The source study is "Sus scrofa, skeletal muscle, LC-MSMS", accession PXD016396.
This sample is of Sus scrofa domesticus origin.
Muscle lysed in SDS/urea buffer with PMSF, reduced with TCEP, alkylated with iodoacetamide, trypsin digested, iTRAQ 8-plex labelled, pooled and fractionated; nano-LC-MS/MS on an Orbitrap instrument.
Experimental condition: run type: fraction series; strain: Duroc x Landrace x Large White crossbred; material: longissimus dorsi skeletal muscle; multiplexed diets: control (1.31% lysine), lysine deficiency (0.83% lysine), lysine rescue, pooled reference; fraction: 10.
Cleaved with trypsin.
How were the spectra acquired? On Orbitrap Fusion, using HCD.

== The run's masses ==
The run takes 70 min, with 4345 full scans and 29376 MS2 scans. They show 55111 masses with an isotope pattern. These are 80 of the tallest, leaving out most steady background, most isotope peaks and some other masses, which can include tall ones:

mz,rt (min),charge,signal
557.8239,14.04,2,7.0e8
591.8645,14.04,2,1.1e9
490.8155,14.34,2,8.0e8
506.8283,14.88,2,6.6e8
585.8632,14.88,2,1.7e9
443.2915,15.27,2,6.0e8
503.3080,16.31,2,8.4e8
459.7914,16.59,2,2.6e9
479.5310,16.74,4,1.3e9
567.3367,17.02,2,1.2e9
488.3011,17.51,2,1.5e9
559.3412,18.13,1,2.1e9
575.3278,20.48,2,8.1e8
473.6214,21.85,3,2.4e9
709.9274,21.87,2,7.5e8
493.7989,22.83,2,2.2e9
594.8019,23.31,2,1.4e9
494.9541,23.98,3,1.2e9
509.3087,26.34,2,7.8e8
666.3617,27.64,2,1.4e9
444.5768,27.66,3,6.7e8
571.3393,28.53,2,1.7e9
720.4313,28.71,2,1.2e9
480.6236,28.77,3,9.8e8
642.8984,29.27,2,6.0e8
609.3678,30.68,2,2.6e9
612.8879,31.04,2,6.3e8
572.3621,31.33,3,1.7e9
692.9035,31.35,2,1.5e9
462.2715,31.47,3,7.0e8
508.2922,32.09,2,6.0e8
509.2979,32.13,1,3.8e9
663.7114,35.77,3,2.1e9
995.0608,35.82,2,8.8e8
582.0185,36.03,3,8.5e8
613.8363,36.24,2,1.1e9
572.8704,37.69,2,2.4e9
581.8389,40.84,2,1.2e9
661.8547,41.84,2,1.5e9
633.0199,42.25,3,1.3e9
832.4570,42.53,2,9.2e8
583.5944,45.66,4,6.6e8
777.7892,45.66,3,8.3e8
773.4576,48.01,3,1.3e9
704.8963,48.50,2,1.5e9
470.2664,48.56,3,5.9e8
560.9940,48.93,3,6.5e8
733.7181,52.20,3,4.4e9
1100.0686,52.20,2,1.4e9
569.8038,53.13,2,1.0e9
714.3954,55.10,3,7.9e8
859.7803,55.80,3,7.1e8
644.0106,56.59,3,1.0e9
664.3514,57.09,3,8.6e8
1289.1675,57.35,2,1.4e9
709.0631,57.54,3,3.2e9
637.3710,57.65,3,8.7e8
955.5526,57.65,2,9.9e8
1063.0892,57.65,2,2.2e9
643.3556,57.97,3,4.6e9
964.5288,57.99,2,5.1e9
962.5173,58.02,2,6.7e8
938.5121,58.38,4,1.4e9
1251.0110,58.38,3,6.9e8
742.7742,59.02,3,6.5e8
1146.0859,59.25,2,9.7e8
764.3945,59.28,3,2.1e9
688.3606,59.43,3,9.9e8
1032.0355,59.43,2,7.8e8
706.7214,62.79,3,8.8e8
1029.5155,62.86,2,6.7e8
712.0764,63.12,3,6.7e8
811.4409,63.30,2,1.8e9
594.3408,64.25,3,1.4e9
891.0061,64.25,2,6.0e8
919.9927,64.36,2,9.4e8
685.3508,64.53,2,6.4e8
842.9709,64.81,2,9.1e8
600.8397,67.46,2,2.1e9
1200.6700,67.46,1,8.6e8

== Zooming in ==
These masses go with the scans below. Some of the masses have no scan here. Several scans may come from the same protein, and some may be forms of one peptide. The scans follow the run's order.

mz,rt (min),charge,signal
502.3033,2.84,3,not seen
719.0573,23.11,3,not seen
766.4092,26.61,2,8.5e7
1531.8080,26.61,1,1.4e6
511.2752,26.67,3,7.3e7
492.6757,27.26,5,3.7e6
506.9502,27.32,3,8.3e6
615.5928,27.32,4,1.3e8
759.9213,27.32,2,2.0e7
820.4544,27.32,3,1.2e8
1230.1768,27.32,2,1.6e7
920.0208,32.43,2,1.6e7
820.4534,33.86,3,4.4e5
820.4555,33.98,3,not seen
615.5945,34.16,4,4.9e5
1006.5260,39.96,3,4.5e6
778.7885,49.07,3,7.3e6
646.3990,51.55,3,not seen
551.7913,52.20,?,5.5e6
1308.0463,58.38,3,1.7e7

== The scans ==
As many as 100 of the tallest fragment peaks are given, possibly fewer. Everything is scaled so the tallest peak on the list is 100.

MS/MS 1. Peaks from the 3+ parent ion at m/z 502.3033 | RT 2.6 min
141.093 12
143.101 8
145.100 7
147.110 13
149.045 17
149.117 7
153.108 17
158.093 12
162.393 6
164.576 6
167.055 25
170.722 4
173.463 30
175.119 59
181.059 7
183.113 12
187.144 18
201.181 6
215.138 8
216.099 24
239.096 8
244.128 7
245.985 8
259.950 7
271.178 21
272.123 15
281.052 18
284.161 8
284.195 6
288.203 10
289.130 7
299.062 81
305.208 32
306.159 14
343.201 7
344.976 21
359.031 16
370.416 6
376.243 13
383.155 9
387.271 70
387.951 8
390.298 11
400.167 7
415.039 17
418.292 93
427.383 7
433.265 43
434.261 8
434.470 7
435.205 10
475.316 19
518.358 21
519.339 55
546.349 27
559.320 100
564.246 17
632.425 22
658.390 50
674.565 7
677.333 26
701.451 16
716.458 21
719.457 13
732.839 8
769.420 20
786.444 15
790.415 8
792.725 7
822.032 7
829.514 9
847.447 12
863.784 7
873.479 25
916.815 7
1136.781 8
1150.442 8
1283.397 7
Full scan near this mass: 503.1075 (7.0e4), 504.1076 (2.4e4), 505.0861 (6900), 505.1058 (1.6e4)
Peak assignments: 175.119 is y1, 288.203 is y2, 387.271 is y3, 559.320 is y5, 658.390 is y6, 786.444 is y7, 873.479 is y8, 418.292 is b1, 519.339 is b2, 632.425 is b3, 719.457 is b4, 158.093 is y1-NH3, 271.178 is y2-NH3, 769.420 is y7-NH3, 701.451 is b4-H2O, 829.514 is b5-H2O, 390.298 is a1, 187.144 is internal-TL-CO, 215.138 is internal-TL, 216.099 is internal-SQ, 272.123 is internal-VGD
Candidates, best first:
- (+304.21)-ITLSQVGDVLR	confident, 99%
Source protein: Myosin light chain 1/3, skeletal muscle isoform (A0A4X1UWV2)

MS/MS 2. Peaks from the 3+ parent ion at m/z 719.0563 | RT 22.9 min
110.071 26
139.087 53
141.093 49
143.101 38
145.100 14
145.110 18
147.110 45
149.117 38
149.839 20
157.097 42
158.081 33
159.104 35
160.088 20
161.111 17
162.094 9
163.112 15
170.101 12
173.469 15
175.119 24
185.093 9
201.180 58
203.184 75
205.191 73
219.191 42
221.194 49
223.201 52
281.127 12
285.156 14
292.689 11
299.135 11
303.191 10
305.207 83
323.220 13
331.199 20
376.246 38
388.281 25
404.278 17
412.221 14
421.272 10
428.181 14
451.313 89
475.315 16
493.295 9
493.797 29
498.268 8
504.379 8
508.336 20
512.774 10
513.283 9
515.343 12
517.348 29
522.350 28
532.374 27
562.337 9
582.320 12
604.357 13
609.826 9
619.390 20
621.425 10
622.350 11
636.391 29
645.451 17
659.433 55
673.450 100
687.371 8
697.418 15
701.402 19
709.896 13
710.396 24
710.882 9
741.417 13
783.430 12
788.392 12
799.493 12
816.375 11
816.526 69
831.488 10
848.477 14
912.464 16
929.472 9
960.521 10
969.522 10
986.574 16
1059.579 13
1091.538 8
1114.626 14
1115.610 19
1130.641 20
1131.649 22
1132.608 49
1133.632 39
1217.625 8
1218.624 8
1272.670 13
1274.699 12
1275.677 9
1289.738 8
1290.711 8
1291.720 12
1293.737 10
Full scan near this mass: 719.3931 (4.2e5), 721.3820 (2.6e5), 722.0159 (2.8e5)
Peak assignments: 451.313 is y1, 522.350 is y2, 636.391 is y3, 783.430 is y4, 912.464 is y5, 532.374 is b2, 645.451 is b3, 816.526 is b5, 1114.626 is b8, 622.350 is b9++, 515.343 is b2-NH3, 799.493 is b5-NH3, 504.379 is a2, 305.207 is cleaved tag
Candidates, best first:
- K(+304.21)VLGNPSNEEM(+15.99)NAK(+304.21)	fairly confident, 85%
Source protein: Myosin light chain 1/3, skeletal muscle isoform (A0A4X1UWV2)

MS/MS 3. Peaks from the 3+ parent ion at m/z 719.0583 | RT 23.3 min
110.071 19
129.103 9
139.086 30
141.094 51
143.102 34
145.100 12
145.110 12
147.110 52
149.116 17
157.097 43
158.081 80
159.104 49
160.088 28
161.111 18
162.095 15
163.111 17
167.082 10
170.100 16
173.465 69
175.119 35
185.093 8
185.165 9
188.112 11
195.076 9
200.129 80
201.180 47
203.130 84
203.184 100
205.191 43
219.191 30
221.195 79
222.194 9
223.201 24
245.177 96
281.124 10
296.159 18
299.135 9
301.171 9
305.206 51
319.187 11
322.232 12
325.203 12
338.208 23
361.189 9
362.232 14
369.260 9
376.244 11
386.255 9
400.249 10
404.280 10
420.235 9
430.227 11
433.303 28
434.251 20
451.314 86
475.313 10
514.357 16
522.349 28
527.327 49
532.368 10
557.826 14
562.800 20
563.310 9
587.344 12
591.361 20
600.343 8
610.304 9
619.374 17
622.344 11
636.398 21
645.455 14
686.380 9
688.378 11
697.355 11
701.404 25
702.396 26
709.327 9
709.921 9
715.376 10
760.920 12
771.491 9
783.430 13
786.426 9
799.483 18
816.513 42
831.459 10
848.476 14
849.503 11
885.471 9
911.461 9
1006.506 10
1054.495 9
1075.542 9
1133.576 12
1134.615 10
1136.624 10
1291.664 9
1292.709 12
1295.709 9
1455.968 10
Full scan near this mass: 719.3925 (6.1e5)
The same precursor as scan 2 and at about the same time. The peaks in common include that scan's b2, b3, b5, b9++, y1, y2, y3 and y4.
Peak assignments: 451.314 is y1, 522.349 is y2, 636.398 is y3, 783.430 is y4, 532.368 is b2, 645.455 is b3, 816.513 is b5, 557.826 is b8++, 622.344 is b9++, 433.303 is y1-H2O, 619.374 is y3-NH3, 848.476 is y5-CH4SO, 514.357 is b2-H2O, 799.483 is b5-NH3, 400.249 is b5-NH3++
Candidates, best first:
- K(+304.21)VLGNPSNEEM(+15.99)NAK(+304.21)	leaning, 75%
- (+304.21)-KVLGNPSNEEM(+15.99)NAK(+304.21)	doubtful, 15%
The doubt is over which residue is modified.
Source protein: Myosin light chain 1/3, skeletal muscle isoform (A0A4X1UWV2)

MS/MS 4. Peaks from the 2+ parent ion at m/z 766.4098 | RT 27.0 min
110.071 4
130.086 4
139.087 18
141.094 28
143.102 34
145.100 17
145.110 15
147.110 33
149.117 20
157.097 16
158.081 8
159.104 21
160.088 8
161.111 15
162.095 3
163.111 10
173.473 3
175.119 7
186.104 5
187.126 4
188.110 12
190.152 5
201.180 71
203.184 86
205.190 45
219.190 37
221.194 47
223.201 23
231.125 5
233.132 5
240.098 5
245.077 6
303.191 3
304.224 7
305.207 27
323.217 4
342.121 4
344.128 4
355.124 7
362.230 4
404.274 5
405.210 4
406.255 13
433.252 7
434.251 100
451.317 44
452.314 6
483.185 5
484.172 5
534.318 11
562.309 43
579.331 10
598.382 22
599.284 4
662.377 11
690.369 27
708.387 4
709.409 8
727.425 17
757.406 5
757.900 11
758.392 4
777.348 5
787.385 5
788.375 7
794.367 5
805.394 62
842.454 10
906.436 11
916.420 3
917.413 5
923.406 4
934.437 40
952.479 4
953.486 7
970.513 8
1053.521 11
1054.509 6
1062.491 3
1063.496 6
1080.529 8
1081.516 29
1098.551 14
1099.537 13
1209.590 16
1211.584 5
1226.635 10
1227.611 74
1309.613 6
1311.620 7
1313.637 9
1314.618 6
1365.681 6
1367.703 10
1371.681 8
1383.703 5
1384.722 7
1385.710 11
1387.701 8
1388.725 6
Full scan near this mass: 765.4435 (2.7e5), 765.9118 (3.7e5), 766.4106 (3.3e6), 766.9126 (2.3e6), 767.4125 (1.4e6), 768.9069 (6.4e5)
Peak assignments: 451.317 is y1, 598.382 is y2, 727.425 is y3, 842.454 is y4, 970.513 is y5, 1098.551 is y6, 434.251 is b1, 562.309 is b2, 690.369 is b3, 805.394 is b4, 934.437 is b5, 1081.516 is b6, 709.409 is y3-H2O, 953.486 is y5-NH3, 787.385 is b4-H2O, 788.375 is b4-NH3, 916.420 is b5-H2O, 917.413 is b5-NH3, 1063.496 is b6-H2O, 406.255 is a1, 534.318 is a2, 662.377 is a3, 906.436 is a5, 757.406 is prec-H2O++, 757.900 is prec-NH3++
Candidates, best first:
- (+304.21)-EQQDEFK(+304.21)	confident, 99%
Source protein: Myosin light chain 1/3, skeletal muscle isoform (A0A4X1UWV2)

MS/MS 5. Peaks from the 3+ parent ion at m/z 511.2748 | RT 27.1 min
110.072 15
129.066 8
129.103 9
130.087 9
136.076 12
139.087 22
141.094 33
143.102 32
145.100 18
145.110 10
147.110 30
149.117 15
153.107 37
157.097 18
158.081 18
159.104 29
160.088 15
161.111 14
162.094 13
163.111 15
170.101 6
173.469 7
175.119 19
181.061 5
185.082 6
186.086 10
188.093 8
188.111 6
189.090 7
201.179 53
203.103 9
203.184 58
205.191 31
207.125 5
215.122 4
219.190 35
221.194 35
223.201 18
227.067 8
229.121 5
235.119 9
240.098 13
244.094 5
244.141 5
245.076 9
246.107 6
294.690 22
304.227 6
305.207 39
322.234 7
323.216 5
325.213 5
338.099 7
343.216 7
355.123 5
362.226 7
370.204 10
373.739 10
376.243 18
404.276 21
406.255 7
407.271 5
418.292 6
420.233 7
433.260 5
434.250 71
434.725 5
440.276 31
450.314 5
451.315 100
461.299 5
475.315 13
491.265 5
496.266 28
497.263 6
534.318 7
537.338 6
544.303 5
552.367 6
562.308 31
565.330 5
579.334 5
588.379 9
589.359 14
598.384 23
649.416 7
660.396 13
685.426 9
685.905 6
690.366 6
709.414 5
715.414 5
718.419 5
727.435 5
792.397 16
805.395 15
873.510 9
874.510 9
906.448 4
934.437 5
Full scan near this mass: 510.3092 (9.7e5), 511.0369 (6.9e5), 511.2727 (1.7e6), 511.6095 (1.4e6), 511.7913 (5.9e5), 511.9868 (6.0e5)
The same neutral mass as scan 4, in a different charge state and at about the same time. Shared peaks include that scan's b1, b2, b3, b4, b5, y1, y2 and y3.
Peak assignments: 451.315 is y1, 598.384 is y2, 727.435 is y3, 434.250 is b1, 562.308 is b2, 690.366 is b3, 805.395 is b4, 934.437 is b5, 709.414 is y3-H2O, 544.303 is b2-H2O, 406.255 is a1, 534.318 is a2, 906.448 is a5
Candidates, best first:
- (+304.21)-EQQDEFK(+304.21)	confident, 99%
Source protein: Myosin light chain 1/3, skeletal muscle isoform (A0A4X1UWV2)

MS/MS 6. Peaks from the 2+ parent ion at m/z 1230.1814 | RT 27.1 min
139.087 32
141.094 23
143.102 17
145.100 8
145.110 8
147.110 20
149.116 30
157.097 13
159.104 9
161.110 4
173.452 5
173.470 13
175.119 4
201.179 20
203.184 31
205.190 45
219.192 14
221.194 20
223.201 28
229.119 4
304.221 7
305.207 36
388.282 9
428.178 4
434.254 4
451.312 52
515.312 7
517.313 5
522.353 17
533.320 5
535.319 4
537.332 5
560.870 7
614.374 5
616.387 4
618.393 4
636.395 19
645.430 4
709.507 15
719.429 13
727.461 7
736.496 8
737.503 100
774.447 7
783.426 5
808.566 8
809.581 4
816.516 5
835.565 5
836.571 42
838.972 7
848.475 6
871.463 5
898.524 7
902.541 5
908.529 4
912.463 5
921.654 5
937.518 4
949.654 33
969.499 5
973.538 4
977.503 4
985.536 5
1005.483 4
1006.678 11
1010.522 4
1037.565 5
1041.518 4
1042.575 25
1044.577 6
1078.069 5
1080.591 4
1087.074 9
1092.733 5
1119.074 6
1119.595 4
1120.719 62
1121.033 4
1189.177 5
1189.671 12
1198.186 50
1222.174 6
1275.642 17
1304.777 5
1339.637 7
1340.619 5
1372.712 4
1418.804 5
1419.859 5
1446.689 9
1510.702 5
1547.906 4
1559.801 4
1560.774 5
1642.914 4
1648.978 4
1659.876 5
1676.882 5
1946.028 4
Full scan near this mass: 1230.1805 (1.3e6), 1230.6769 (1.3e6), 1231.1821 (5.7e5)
Relative to scan 2, the neutral mass is about 304.20 Da heavier. Recurring here: that scan's y1, y2, y3, y4 and y5. Moved by the same mass, divided by the ion's charge: scan 2's b2 to 836.571, b3 to 949.654, b5 to 1120.719, b9++ to 774.447.
Peak assignments: 451.312 is y1, 522.353 is y2, 636.395 is y3, 783.426 is y4, 912.463 is y5, 1041.518 is y6, 1339.637 is y9, 1510.702 is y11, 737.503 is b1, 836.571 is b2, 949.654 is b3, 1006.678 is b4, 1120.719 is b5, 1547.906 is b9, 774.447 is b9++, 838.972 is b10++, 969.499 is b12++, 719.429 is y4-CH4SO, 848.475 is y5-CH4SO, 1275.642 is y9-CH4SO, 1659.876 is b10-NH3, 709.507 is a1, 808.566 is a2, 921.654 is a3, 1092.733 is a5, 1198.186 is prec-CH4SO++
Candidates, best first:
- (+304.21)-K(+304.21)VLGNPSNEEM(+15.99)NAK(+304.21)	confident, 99%
Source protein: Myosin light chain 1/3, skeletal muscle isoform (A0A4X1UWV2)

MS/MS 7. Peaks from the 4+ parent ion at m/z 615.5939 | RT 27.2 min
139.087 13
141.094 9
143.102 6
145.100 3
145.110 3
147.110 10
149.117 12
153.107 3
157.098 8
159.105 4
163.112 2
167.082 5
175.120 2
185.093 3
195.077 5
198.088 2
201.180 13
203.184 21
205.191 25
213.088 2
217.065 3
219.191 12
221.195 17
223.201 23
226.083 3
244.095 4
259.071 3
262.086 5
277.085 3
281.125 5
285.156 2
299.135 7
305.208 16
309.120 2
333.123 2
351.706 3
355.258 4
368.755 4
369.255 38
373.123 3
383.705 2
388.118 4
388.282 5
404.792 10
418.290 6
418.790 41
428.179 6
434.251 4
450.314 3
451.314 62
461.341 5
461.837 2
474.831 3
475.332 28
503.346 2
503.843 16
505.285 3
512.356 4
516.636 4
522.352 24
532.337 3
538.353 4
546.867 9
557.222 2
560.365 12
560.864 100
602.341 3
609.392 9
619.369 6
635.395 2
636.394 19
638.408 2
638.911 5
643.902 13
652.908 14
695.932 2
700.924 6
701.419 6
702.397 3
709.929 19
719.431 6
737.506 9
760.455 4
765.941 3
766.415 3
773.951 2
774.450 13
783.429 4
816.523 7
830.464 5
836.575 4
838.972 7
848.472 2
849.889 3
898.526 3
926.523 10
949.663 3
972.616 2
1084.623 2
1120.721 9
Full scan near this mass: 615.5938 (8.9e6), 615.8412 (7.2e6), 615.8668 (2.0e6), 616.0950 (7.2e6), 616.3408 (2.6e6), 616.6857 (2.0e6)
Same neutral mass as scan 6, at another charge and at about the same time. Recurring here: scan 6's b3, b5, b9++, b10++, y1, y2, y3 and y4.
Peak assignments: 451.314 is y1, 522.352 is y2, 636.394 is y3, 783.429 is y4, 737.506 is b1, 369.255 is b1++, 836.575 is b2, 418.790 is b2++, 949.663 is b3, 475.332 is b3++, 503.843 is b4++, 1120.721 is b5, 560.864 is b5++, 609.392 is b6++, 652.908 is b7++, 709.929 is b8++, 774.450 is b9++, 838.972 is b10++, 619.369 is y3-NH3, 719.431 is y4-CH4SO, 383.705 is y4-NH3++, 848.472 is y5-CH4SO, 643.902 is b7-H2O++, 700.924 is b8-H2O++, 701.419 is b8-NH3++, 765.941 is b9-NH3++, 830.464 is b10-NH3++, 157.098 is internal-PS-CO, 167.082 is internal-PS-H2O, 185.093 is internal-PS, 259.071 is internal-EM(+15.99)-H2O, 277.085 is internal-EM(+15.99), 281.125 is internal-NPS-H2O, 285.156 is internal-LGN, 299.135 is internal-NPS, 333.123 is internal-M(+15.99)NA
Candidates, best first:
- (+304.21)-K(+304.21)VLGNPSNEEM(+15.99)NAK(+304.21)	confident, 99%
Source protein: Myosin light chain 1/3, skeletal muscle isoform (A0A4X1UWV2)

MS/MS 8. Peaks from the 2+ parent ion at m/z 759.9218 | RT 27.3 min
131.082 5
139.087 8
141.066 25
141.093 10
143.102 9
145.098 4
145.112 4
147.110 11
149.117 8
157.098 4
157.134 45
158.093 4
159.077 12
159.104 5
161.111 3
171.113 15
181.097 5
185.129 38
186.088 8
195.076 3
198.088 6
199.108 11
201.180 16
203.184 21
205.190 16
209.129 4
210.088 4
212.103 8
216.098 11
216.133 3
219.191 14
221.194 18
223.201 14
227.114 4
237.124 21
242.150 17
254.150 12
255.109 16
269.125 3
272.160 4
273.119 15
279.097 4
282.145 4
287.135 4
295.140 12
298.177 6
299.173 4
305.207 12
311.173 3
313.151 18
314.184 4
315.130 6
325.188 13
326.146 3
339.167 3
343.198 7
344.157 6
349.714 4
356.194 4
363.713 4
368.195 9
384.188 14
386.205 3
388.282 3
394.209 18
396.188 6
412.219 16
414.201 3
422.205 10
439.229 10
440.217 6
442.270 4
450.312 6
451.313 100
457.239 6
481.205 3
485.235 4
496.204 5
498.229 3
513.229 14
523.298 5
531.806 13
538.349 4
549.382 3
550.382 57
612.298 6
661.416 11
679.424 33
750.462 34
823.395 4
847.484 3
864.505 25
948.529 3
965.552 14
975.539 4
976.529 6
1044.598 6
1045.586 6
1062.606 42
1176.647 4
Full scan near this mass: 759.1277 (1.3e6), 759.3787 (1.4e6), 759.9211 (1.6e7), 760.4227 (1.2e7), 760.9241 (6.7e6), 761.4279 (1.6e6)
Peak assignments: 451.313 is y1, 550.382 is y2, 679.424 is y3, 750.462 is y4, 864.505 is y5, 965.552 is y6, 1062.606 is y7, 531.806 is y7++, 1176.647 is y8, 185.129 is b2, 242.150 is b3, 343.198 is b4, 457.239 is b5, 661.416 is y3-H2O, 847.484 is y5-NH3, 948.529 is y6-NH3, 1044.598 is y7-H2O, 1045.586 is y7-NH3, 523.298 is y7-NH3++, 325.188 is b4-H2O, 439.229 is b5-H2O, 440.217 is b5-NH3, 823.395 is b9-NH3, 157.134 is a2, 131.082 is internal-GT-CO, 141.066 is internal-GT-H2O, 158.093 is internal-NA-CO, 159.077 is internal-GT, 171.113 is internal-LG, 181.097 is internal-PT-H2O, 186.088 is internal-NA, 198.088 is internal-TN-H2O, 199.108 is internal-PT, 212.103 is internal-NP, 216.098 is internal-TN, 254.150 is internal-LGT-H2O, 255.109 is internal-GTN-H2O, 269.125 is internal-TNA-H2O, 272.160 is internal-LGT, 273.119 is internal-GTN, 287.135 is internal-TNA, 295.140 is internal-TNP-H2O, 313.151 is internal-TNP, 315.130 is internal-NAE, 384.188 is internal-PTNA, 386.205 is internal-LGTN, 513.229 is internal-PTNAE, 612.298 is internal-PTNAEV
Candidates, best first:
- ALGTNPTNAEVK(+304.21)	confident, 99%
Source protein: Myosin light chain 1/3, skeletal muscle isoform (A0A4X1UWV2)

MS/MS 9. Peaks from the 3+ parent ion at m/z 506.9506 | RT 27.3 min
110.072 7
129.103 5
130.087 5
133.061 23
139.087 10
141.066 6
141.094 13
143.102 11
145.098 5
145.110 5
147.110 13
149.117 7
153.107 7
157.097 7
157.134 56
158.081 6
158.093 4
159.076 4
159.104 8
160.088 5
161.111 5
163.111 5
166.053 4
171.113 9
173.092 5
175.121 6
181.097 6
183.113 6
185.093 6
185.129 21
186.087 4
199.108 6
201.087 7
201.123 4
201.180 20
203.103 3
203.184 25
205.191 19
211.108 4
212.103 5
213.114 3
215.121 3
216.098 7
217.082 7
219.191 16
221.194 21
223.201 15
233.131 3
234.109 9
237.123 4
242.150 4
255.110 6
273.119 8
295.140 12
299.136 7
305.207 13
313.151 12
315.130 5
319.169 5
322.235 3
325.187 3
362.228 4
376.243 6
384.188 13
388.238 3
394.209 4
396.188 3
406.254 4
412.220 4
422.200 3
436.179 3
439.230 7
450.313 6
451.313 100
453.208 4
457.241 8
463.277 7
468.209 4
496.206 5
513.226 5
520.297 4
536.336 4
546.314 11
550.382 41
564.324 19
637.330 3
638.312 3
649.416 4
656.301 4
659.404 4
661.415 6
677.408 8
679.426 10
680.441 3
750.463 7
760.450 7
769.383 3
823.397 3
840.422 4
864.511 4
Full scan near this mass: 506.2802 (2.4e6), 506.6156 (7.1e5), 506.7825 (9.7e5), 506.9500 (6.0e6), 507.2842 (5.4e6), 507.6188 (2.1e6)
The same neutral mass as scan 8, in a different charge state and at about the same time. Shared peaks include scan 8's b2, b3, b5, y1, y2, y3, y4 and y5.
Peak assignments: 451.313 is y1, 550.382 is y2, 679.426 is y3, 750.463 is y4, 864.511 is y5, 185.129 is b2, 242.150 is b3, 457.241 is b5, 769.383 is b8, 840.422 is b9, 661.415 is y3-H2O, 325.187 is b4-H2O, 439.230 is b5-H2O, 637.330 is b7-H2O, 638.312 is b7-NH3, 823.397 is b9-NH3, 157.134 is a2, 255.110 is internal-GTN-H2O, 273.119 is internal-GTN, 295.140 is internal-TNP-H2O, 313.151 is internal-TNP, 315.130 is internal-NAE, 384.188 is internal-PTNA, 513.226 is internal-PTNAE
Candidates, best first:
- ALGTNPTNAEVK(+304.21)	confident, 99%
Source protein: Myosin light chain 1/3, skeletal muscle isoform (A0A4X1UWV2)

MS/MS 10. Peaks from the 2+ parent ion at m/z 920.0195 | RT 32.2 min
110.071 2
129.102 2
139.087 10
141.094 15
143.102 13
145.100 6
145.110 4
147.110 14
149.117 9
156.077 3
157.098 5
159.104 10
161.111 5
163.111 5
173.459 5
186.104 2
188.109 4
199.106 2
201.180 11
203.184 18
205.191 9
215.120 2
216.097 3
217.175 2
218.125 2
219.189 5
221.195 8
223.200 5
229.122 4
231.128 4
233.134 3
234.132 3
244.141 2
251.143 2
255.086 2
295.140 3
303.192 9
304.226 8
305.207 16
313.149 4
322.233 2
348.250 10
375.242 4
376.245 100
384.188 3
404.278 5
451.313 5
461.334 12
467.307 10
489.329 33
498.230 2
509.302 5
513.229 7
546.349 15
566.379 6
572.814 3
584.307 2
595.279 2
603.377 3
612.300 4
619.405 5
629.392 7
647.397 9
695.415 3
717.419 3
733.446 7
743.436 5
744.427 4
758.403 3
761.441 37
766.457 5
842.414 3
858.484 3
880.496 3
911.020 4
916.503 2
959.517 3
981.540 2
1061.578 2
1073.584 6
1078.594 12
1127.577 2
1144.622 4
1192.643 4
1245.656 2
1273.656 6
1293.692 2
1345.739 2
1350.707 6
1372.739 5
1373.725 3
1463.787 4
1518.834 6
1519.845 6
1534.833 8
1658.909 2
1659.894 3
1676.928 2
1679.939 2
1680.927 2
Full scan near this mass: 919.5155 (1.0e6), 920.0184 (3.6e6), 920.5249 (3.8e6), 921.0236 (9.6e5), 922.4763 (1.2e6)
Peak assignments: none made
Candidates, best first: no confident match

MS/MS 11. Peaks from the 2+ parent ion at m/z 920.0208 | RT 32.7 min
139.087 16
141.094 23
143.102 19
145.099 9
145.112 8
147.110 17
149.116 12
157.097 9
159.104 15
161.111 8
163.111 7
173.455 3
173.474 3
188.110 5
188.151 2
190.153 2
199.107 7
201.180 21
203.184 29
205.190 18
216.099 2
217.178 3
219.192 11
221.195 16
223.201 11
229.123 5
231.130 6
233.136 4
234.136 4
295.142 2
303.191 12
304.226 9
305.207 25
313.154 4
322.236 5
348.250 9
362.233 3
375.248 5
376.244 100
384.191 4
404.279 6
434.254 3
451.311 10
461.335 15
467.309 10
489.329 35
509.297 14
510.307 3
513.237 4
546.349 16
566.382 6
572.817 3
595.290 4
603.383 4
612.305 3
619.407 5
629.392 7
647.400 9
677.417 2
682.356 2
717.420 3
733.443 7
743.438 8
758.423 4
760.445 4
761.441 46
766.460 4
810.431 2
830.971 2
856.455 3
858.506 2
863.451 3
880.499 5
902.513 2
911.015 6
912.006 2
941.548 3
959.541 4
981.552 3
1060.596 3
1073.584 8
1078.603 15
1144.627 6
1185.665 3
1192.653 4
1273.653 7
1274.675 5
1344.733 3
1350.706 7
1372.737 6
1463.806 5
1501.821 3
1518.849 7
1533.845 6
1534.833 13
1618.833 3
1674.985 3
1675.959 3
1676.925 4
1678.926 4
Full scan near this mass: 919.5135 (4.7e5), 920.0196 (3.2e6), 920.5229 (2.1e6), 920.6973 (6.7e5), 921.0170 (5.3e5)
Peak assignments: none made
Candidates, best first: not identified

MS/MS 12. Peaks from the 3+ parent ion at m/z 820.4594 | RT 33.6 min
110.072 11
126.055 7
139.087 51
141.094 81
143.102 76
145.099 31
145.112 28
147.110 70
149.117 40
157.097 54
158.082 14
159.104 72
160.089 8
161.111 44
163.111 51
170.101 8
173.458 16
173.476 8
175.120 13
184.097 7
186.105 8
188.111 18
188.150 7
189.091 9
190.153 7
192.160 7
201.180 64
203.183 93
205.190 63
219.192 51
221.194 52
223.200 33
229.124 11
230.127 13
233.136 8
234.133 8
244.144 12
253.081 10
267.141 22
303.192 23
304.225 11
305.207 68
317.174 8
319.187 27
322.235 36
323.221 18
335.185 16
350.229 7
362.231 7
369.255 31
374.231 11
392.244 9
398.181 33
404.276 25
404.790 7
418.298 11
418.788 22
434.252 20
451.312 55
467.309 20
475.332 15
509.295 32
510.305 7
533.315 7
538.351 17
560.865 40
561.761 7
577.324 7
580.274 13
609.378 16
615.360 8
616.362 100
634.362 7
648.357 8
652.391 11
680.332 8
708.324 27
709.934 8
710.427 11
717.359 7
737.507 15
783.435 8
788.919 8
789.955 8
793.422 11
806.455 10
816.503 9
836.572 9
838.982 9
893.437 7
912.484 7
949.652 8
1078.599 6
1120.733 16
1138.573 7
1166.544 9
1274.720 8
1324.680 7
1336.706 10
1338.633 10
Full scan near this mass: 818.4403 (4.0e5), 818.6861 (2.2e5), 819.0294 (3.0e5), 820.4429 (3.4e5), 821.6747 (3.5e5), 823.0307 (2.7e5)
Same neutral mass as scan 6, at another charge, but 6 min later. Shared peaks include scan 6's b1, b2, b3, b5, b10++, y1, y4 and y5.
Peak assignments: 451.312 is y1, 783.435 is y4, 912.484 is y5, 737.507 is b1, 369.255 is b1++, 836.572 is b2, 418.788 is b2++, 949.652 is b3, 475.332 is b3++, 1120.733 is b5, 560.865 is b5++, 609.378 is b6++, 709.934 is b8++, 838.982 is b10++
Candidates, best first:
- (+304.21)-K(+304.21)VLGNPSNEEM(+15.99)NAK(+304.21)	fairly confident, 90%
Source protein: Myosin light chain 1/3, skeletal muscle isoform (A0A4X1UWV2)

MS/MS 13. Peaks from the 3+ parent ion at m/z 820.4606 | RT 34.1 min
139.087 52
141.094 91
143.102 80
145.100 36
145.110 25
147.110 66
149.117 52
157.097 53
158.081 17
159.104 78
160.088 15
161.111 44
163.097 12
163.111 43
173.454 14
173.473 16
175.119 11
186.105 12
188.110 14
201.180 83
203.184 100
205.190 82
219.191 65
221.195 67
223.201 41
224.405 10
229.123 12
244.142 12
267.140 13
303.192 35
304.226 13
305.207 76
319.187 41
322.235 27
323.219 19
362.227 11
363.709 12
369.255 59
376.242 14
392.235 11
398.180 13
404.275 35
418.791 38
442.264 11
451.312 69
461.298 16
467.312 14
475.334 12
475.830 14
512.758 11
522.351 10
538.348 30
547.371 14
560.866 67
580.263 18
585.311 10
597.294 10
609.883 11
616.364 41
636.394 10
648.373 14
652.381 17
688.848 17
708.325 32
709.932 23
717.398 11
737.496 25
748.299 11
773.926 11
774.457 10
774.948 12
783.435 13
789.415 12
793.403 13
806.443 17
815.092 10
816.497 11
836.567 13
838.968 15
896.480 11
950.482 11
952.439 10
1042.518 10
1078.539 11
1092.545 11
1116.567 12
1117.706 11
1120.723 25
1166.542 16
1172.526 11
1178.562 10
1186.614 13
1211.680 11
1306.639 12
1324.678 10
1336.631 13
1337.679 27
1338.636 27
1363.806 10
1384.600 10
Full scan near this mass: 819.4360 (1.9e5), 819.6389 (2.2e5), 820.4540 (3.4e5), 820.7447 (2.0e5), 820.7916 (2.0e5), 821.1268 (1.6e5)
The same precursor as scan 12. Recurring here: scan 12's b2++, b3++, b5, b5++, b8++, b10++, y1 and y4.
Peak assignments: 451.312 is y1, 522.351 is y2, 636.394 is y3, 783.435 is y4, 369.255 is b1++, 836.567 is b2, 418.791 is b2++, 475.334 is b3++, 1120.723 is b5, 560.866 is b5++, 709.932 is b8++, 774.457 is b9++, 838.968 is b10++
Candidates, best first:
- (+304.21)-K(+304.21)VLGNPSNEEM(+15.99)NAK(+304.21)	fairly confident, 90%
Source protein: Myosin light chain 1/3, skeletal muscle isoform (A0A4X1UWV2)

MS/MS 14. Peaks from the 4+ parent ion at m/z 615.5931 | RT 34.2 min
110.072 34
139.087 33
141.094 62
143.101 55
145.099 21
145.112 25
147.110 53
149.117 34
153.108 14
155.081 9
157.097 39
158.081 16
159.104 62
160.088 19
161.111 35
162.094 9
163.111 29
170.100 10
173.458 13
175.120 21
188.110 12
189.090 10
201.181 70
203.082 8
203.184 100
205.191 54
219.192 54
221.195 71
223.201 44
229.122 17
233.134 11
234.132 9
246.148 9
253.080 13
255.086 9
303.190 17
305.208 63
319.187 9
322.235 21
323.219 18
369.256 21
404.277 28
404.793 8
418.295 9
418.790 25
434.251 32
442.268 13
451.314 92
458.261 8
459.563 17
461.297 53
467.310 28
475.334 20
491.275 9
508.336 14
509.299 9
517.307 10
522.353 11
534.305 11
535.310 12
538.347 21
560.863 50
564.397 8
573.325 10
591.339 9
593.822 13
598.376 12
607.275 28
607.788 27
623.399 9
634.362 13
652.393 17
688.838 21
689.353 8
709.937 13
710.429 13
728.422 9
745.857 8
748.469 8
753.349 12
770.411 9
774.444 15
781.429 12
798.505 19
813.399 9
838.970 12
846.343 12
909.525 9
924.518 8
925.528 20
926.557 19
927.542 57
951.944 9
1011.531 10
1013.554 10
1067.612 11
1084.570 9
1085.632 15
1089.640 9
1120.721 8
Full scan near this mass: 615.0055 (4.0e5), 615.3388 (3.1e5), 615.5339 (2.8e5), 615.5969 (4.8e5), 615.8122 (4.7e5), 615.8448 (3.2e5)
The same precursor as scan 7, but 7 min later. Recurring here: scan 7's b3++, b5, b5++, b8++, b9++, b10++, y1 and y2.
Peak assignments: 451.314 is y1, 522.353 is y2, 369.256 is b1++, 418.790 is b2++, 475.334 is b3++, 1120.721 is b5, 560.863 is b5++, 709.937 is b8++, 774.444 is b9++, 838.970 is b10++, 305.208 is cleaved tag
Candidates, best first:
- (+304.21)-K(+304.21)VLGNPSNEEM(+15.99)NAK(+304.21)	fairly confident, 90%
Source protein: Myosin light chain 1/3, skeletal muscle isoform (A0A4X1UWV2)

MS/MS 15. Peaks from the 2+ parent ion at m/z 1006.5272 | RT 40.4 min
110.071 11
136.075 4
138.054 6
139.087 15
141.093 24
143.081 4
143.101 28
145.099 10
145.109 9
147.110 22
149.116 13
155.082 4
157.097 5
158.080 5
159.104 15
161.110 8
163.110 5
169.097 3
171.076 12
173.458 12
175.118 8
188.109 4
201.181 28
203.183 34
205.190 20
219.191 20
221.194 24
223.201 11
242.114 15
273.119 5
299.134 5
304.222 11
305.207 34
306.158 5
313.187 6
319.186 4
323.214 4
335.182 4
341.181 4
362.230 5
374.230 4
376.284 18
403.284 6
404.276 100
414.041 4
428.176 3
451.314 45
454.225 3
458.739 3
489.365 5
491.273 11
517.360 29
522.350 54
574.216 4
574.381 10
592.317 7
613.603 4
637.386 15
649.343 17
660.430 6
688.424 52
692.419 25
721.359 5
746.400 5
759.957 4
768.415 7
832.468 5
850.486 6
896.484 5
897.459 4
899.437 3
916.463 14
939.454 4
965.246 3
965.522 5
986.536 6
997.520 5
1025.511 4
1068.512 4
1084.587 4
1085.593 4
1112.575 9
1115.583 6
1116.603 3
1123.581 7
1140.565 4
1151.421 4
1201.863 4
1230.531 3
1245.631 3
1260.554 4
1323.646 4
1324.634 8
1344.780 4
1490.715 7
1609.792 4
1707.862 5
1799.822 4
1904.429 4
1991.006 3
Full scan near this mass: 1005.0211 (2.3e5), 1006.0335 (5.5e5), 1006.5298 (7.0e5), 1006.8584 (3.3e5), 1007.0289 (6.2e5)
Peak assignments: 451.314 is y1, 522.350 is y2, 637.386 is y3, 768.415 is y4, 897.459 is y5, 1324.634 is y9, 404.276 is b1, 517.360 is b2, 574.381 is b3, 688.424 is b4, 986.536 is b7, 1115.583 is b8, 1490.715 is b11, 376.284 is a1, 489.365 is a2, 660.430 is a4, 997.520 is prec-H2O++, 299.134 is internal-NPS, 428.176 is internal-PSNE, 305.207 is cleaved tag
Candidates, best first:
- (+304.21)-VLGNPSNEEMN(+0.98)AK(+304.21)	confident, 99%
Source protein: Myosin light chain 1/3, skeletal muscle isoform (A0A4X1UWV2)

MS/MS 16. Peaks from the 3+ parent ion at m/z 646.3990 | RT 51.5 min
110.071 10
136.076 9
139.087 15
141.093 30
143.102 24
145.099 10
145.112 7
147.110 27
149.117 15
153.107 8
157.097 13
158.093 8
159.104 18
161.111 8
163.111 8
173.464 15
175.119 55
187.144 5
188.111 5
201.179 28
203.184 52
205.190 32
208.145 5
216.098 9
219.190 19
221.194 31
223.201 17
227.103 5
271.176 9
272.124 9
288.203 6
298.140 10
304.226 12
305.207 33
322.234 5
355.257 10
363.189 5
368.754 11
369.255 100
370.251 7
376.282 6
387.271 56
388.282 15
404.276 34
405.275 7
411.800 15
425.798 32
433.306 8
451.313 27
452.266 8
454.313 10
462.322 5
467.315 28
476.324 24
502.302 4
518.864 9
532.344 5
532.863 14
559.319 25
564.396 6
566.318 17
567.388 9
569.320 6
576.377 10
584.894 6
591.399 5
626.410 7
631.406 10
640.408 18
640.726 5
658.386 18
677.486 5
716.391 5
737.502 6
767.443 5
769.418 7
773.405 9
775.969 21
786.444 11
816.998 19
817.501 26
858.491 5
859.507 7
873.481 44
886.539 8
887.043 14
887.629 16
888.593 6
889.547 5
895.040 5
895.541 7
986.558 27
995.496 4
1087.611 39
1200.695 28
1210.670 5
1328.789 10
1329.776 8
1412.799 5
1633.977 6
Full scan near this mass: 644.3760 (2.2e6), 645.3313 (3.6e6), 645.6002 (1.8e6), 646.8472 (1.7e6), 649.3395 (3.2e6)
Relative to scan 1, this peptide measures about 432.29 Da heavier. The peaks in common include that scan's y1, y2, y3, y5, y6, y7 and y8.
Peak assignments: 175.119 is y1, 288.203 is y2, 387.271 is y3, 502.302 is y4, 559.319 is y5, 658.386 is y6, 786.444 is y7, 873.481 is y8, 986.558 is y9, 1087.611 is y10, 1200.695 is y11, 737.502 is b1, 369.255 is b1++, 425.798 is b2++, 476.324 is b3++, 532.863 is b4++, 576.377 is b5++, 640.408 is b6++, 775.969 is b9++, 158.093 is y1-NH3, 271.176 is y2-NH3, 370.251 is y3-NH3, 769.418 is y7-NH3, 467.315 is b3-H2O++, 567.388 is b5-H2O++, 631.406 is b6-H2O++, 767.443 is b9-NH3++, 816.998 is b10-NH3++, 640.726 is prec-NH3+++, 157.097 is internal-VG, 216.098 is internal-SQ, 272.124 is internal-VGD, 817.501 is b10-NH3++ isotope
Candidates, best first:
- (+304.21)-K(+304.21)ITLSQVGDVLR	confident, 99%
Source protein: Myosin light chain 1/3, skeletal muscle isoform (A0A4X1UWV2)

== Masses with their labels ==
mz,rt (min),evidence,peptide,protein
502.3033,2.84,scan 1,(+304.21)-ITLSQVGDVLR,"Myosin light chain 1/3, skeletal muscle isoform (A0A4X1UWV2)"
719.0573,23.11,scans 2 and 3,K(+304.21)VLGNPSNEEM(+15.99)NAK(+304.21),"Myosin light chain 1/3, skeletal muscle isoform (A0A4X1UWV2)"
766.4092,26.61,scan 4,(+304.21)-EQQDEFK(+304.21),"Myosin light chain 1/3, skeletal muscle isoform (A0A4X1UWV2)"
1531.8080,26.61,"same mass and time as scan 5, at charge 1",(+304.21)-EQQDEFK(+304.21),"Myosin light chain 1/3, skeletal muscle isoform (A0A4X1UWV2)"
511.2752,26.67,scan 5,(+304.21)-EQQDEFK(+304.21),"Myosin light chain 1/3, skeletal muscle isoform (A0A4X1UWV2)"
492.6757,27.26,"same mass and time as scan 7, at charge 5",(+304.21)-K(+304.21)VLGNPSNEEM(+15.99)NAK(+304.21),"Myosin light chain 1/3, skeletal muscle isoform (A0A4X1UWV2)"
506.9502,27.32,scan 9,ALGTNPTNAEVK(+304.21),"Myosin light chain 1/3, skeletal muscle isoform (A0A4X1UWV2)"
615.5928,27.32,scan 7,(+304.21)-K(+304.21)VLGNPSNEEM(+15.99)NAK(+304.21),"Myosin light chain 1/3, skeletal muscle isoform (A0A4X1UWV2)"
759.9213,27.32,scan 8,ALGTNPTNAEVK(+304.21),"Myosin light chain 1/3, skeletal muscle isoform (A0A4X1UWV2)"
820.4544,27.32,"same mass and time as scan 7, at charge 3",(+304.21)-K(+304.21)VLGNPSNEEM(+15.99)NAK(+304.21),"Myosin light chain 1/3, skeletal muscle isoform (A0A4X1UWV2)"
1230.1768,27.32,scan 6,(+304.21)-K(+304.21)VLGNPSNEEM(+15.99)NAK(+304.21),"Myosin light chain 1/3, skeletal muscle isoform (A0A4X1UWV2)"
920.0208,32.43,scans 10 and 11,unknown,-
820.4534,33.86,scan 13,(+304.21)-K(+304.21)VLGNPSNEEM(+15.99)NAK(+304.21),"Myosin light chain 1/3, skeletal muscle isoform (A0A4X1UWV2)"
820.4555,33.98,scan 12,(+304.21)-K(+304.21)VLGNPSNEEM(+15.99)NAK(+304.21),"Myosin light chain 1/3, skeletal muscle isoform (A0A4X1UWV2)"
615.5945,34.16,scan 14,(+304.21)-K(+304.21)VLGNPSNEEM(+15.99)NAK(+304.21),"Myosin light chain 1/3, skeletal muscle isoform (A0A4X1UWV2)"
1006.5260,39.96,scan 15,(+304.21)-VLGNPSNEEMN(+0.98)AK(+304.21),"Myosin light chain 1/3, skeletal muscle isoform (A0A4X1UWV2)"
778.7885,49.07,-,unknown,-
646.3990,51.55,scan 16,(+304.21)-K(+304.21)ITLSQVGDVLR,"Myosin light chain 1/3, skeletal muscle isoform (A0A4X1UWV2)"
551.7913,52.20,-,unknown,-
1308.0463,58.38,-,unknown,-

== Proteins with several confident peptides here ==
- Scans 1, 2, 3, 4, 5, 6, 7, 8, 9, 12, 13, 14, 15 and 16: 6 peptides of Myosin light chain 1/3, skeletal muscle isoform (A0A4X1UWV2). These scans cover residues 173-179 and 192-229 of its 317 residues.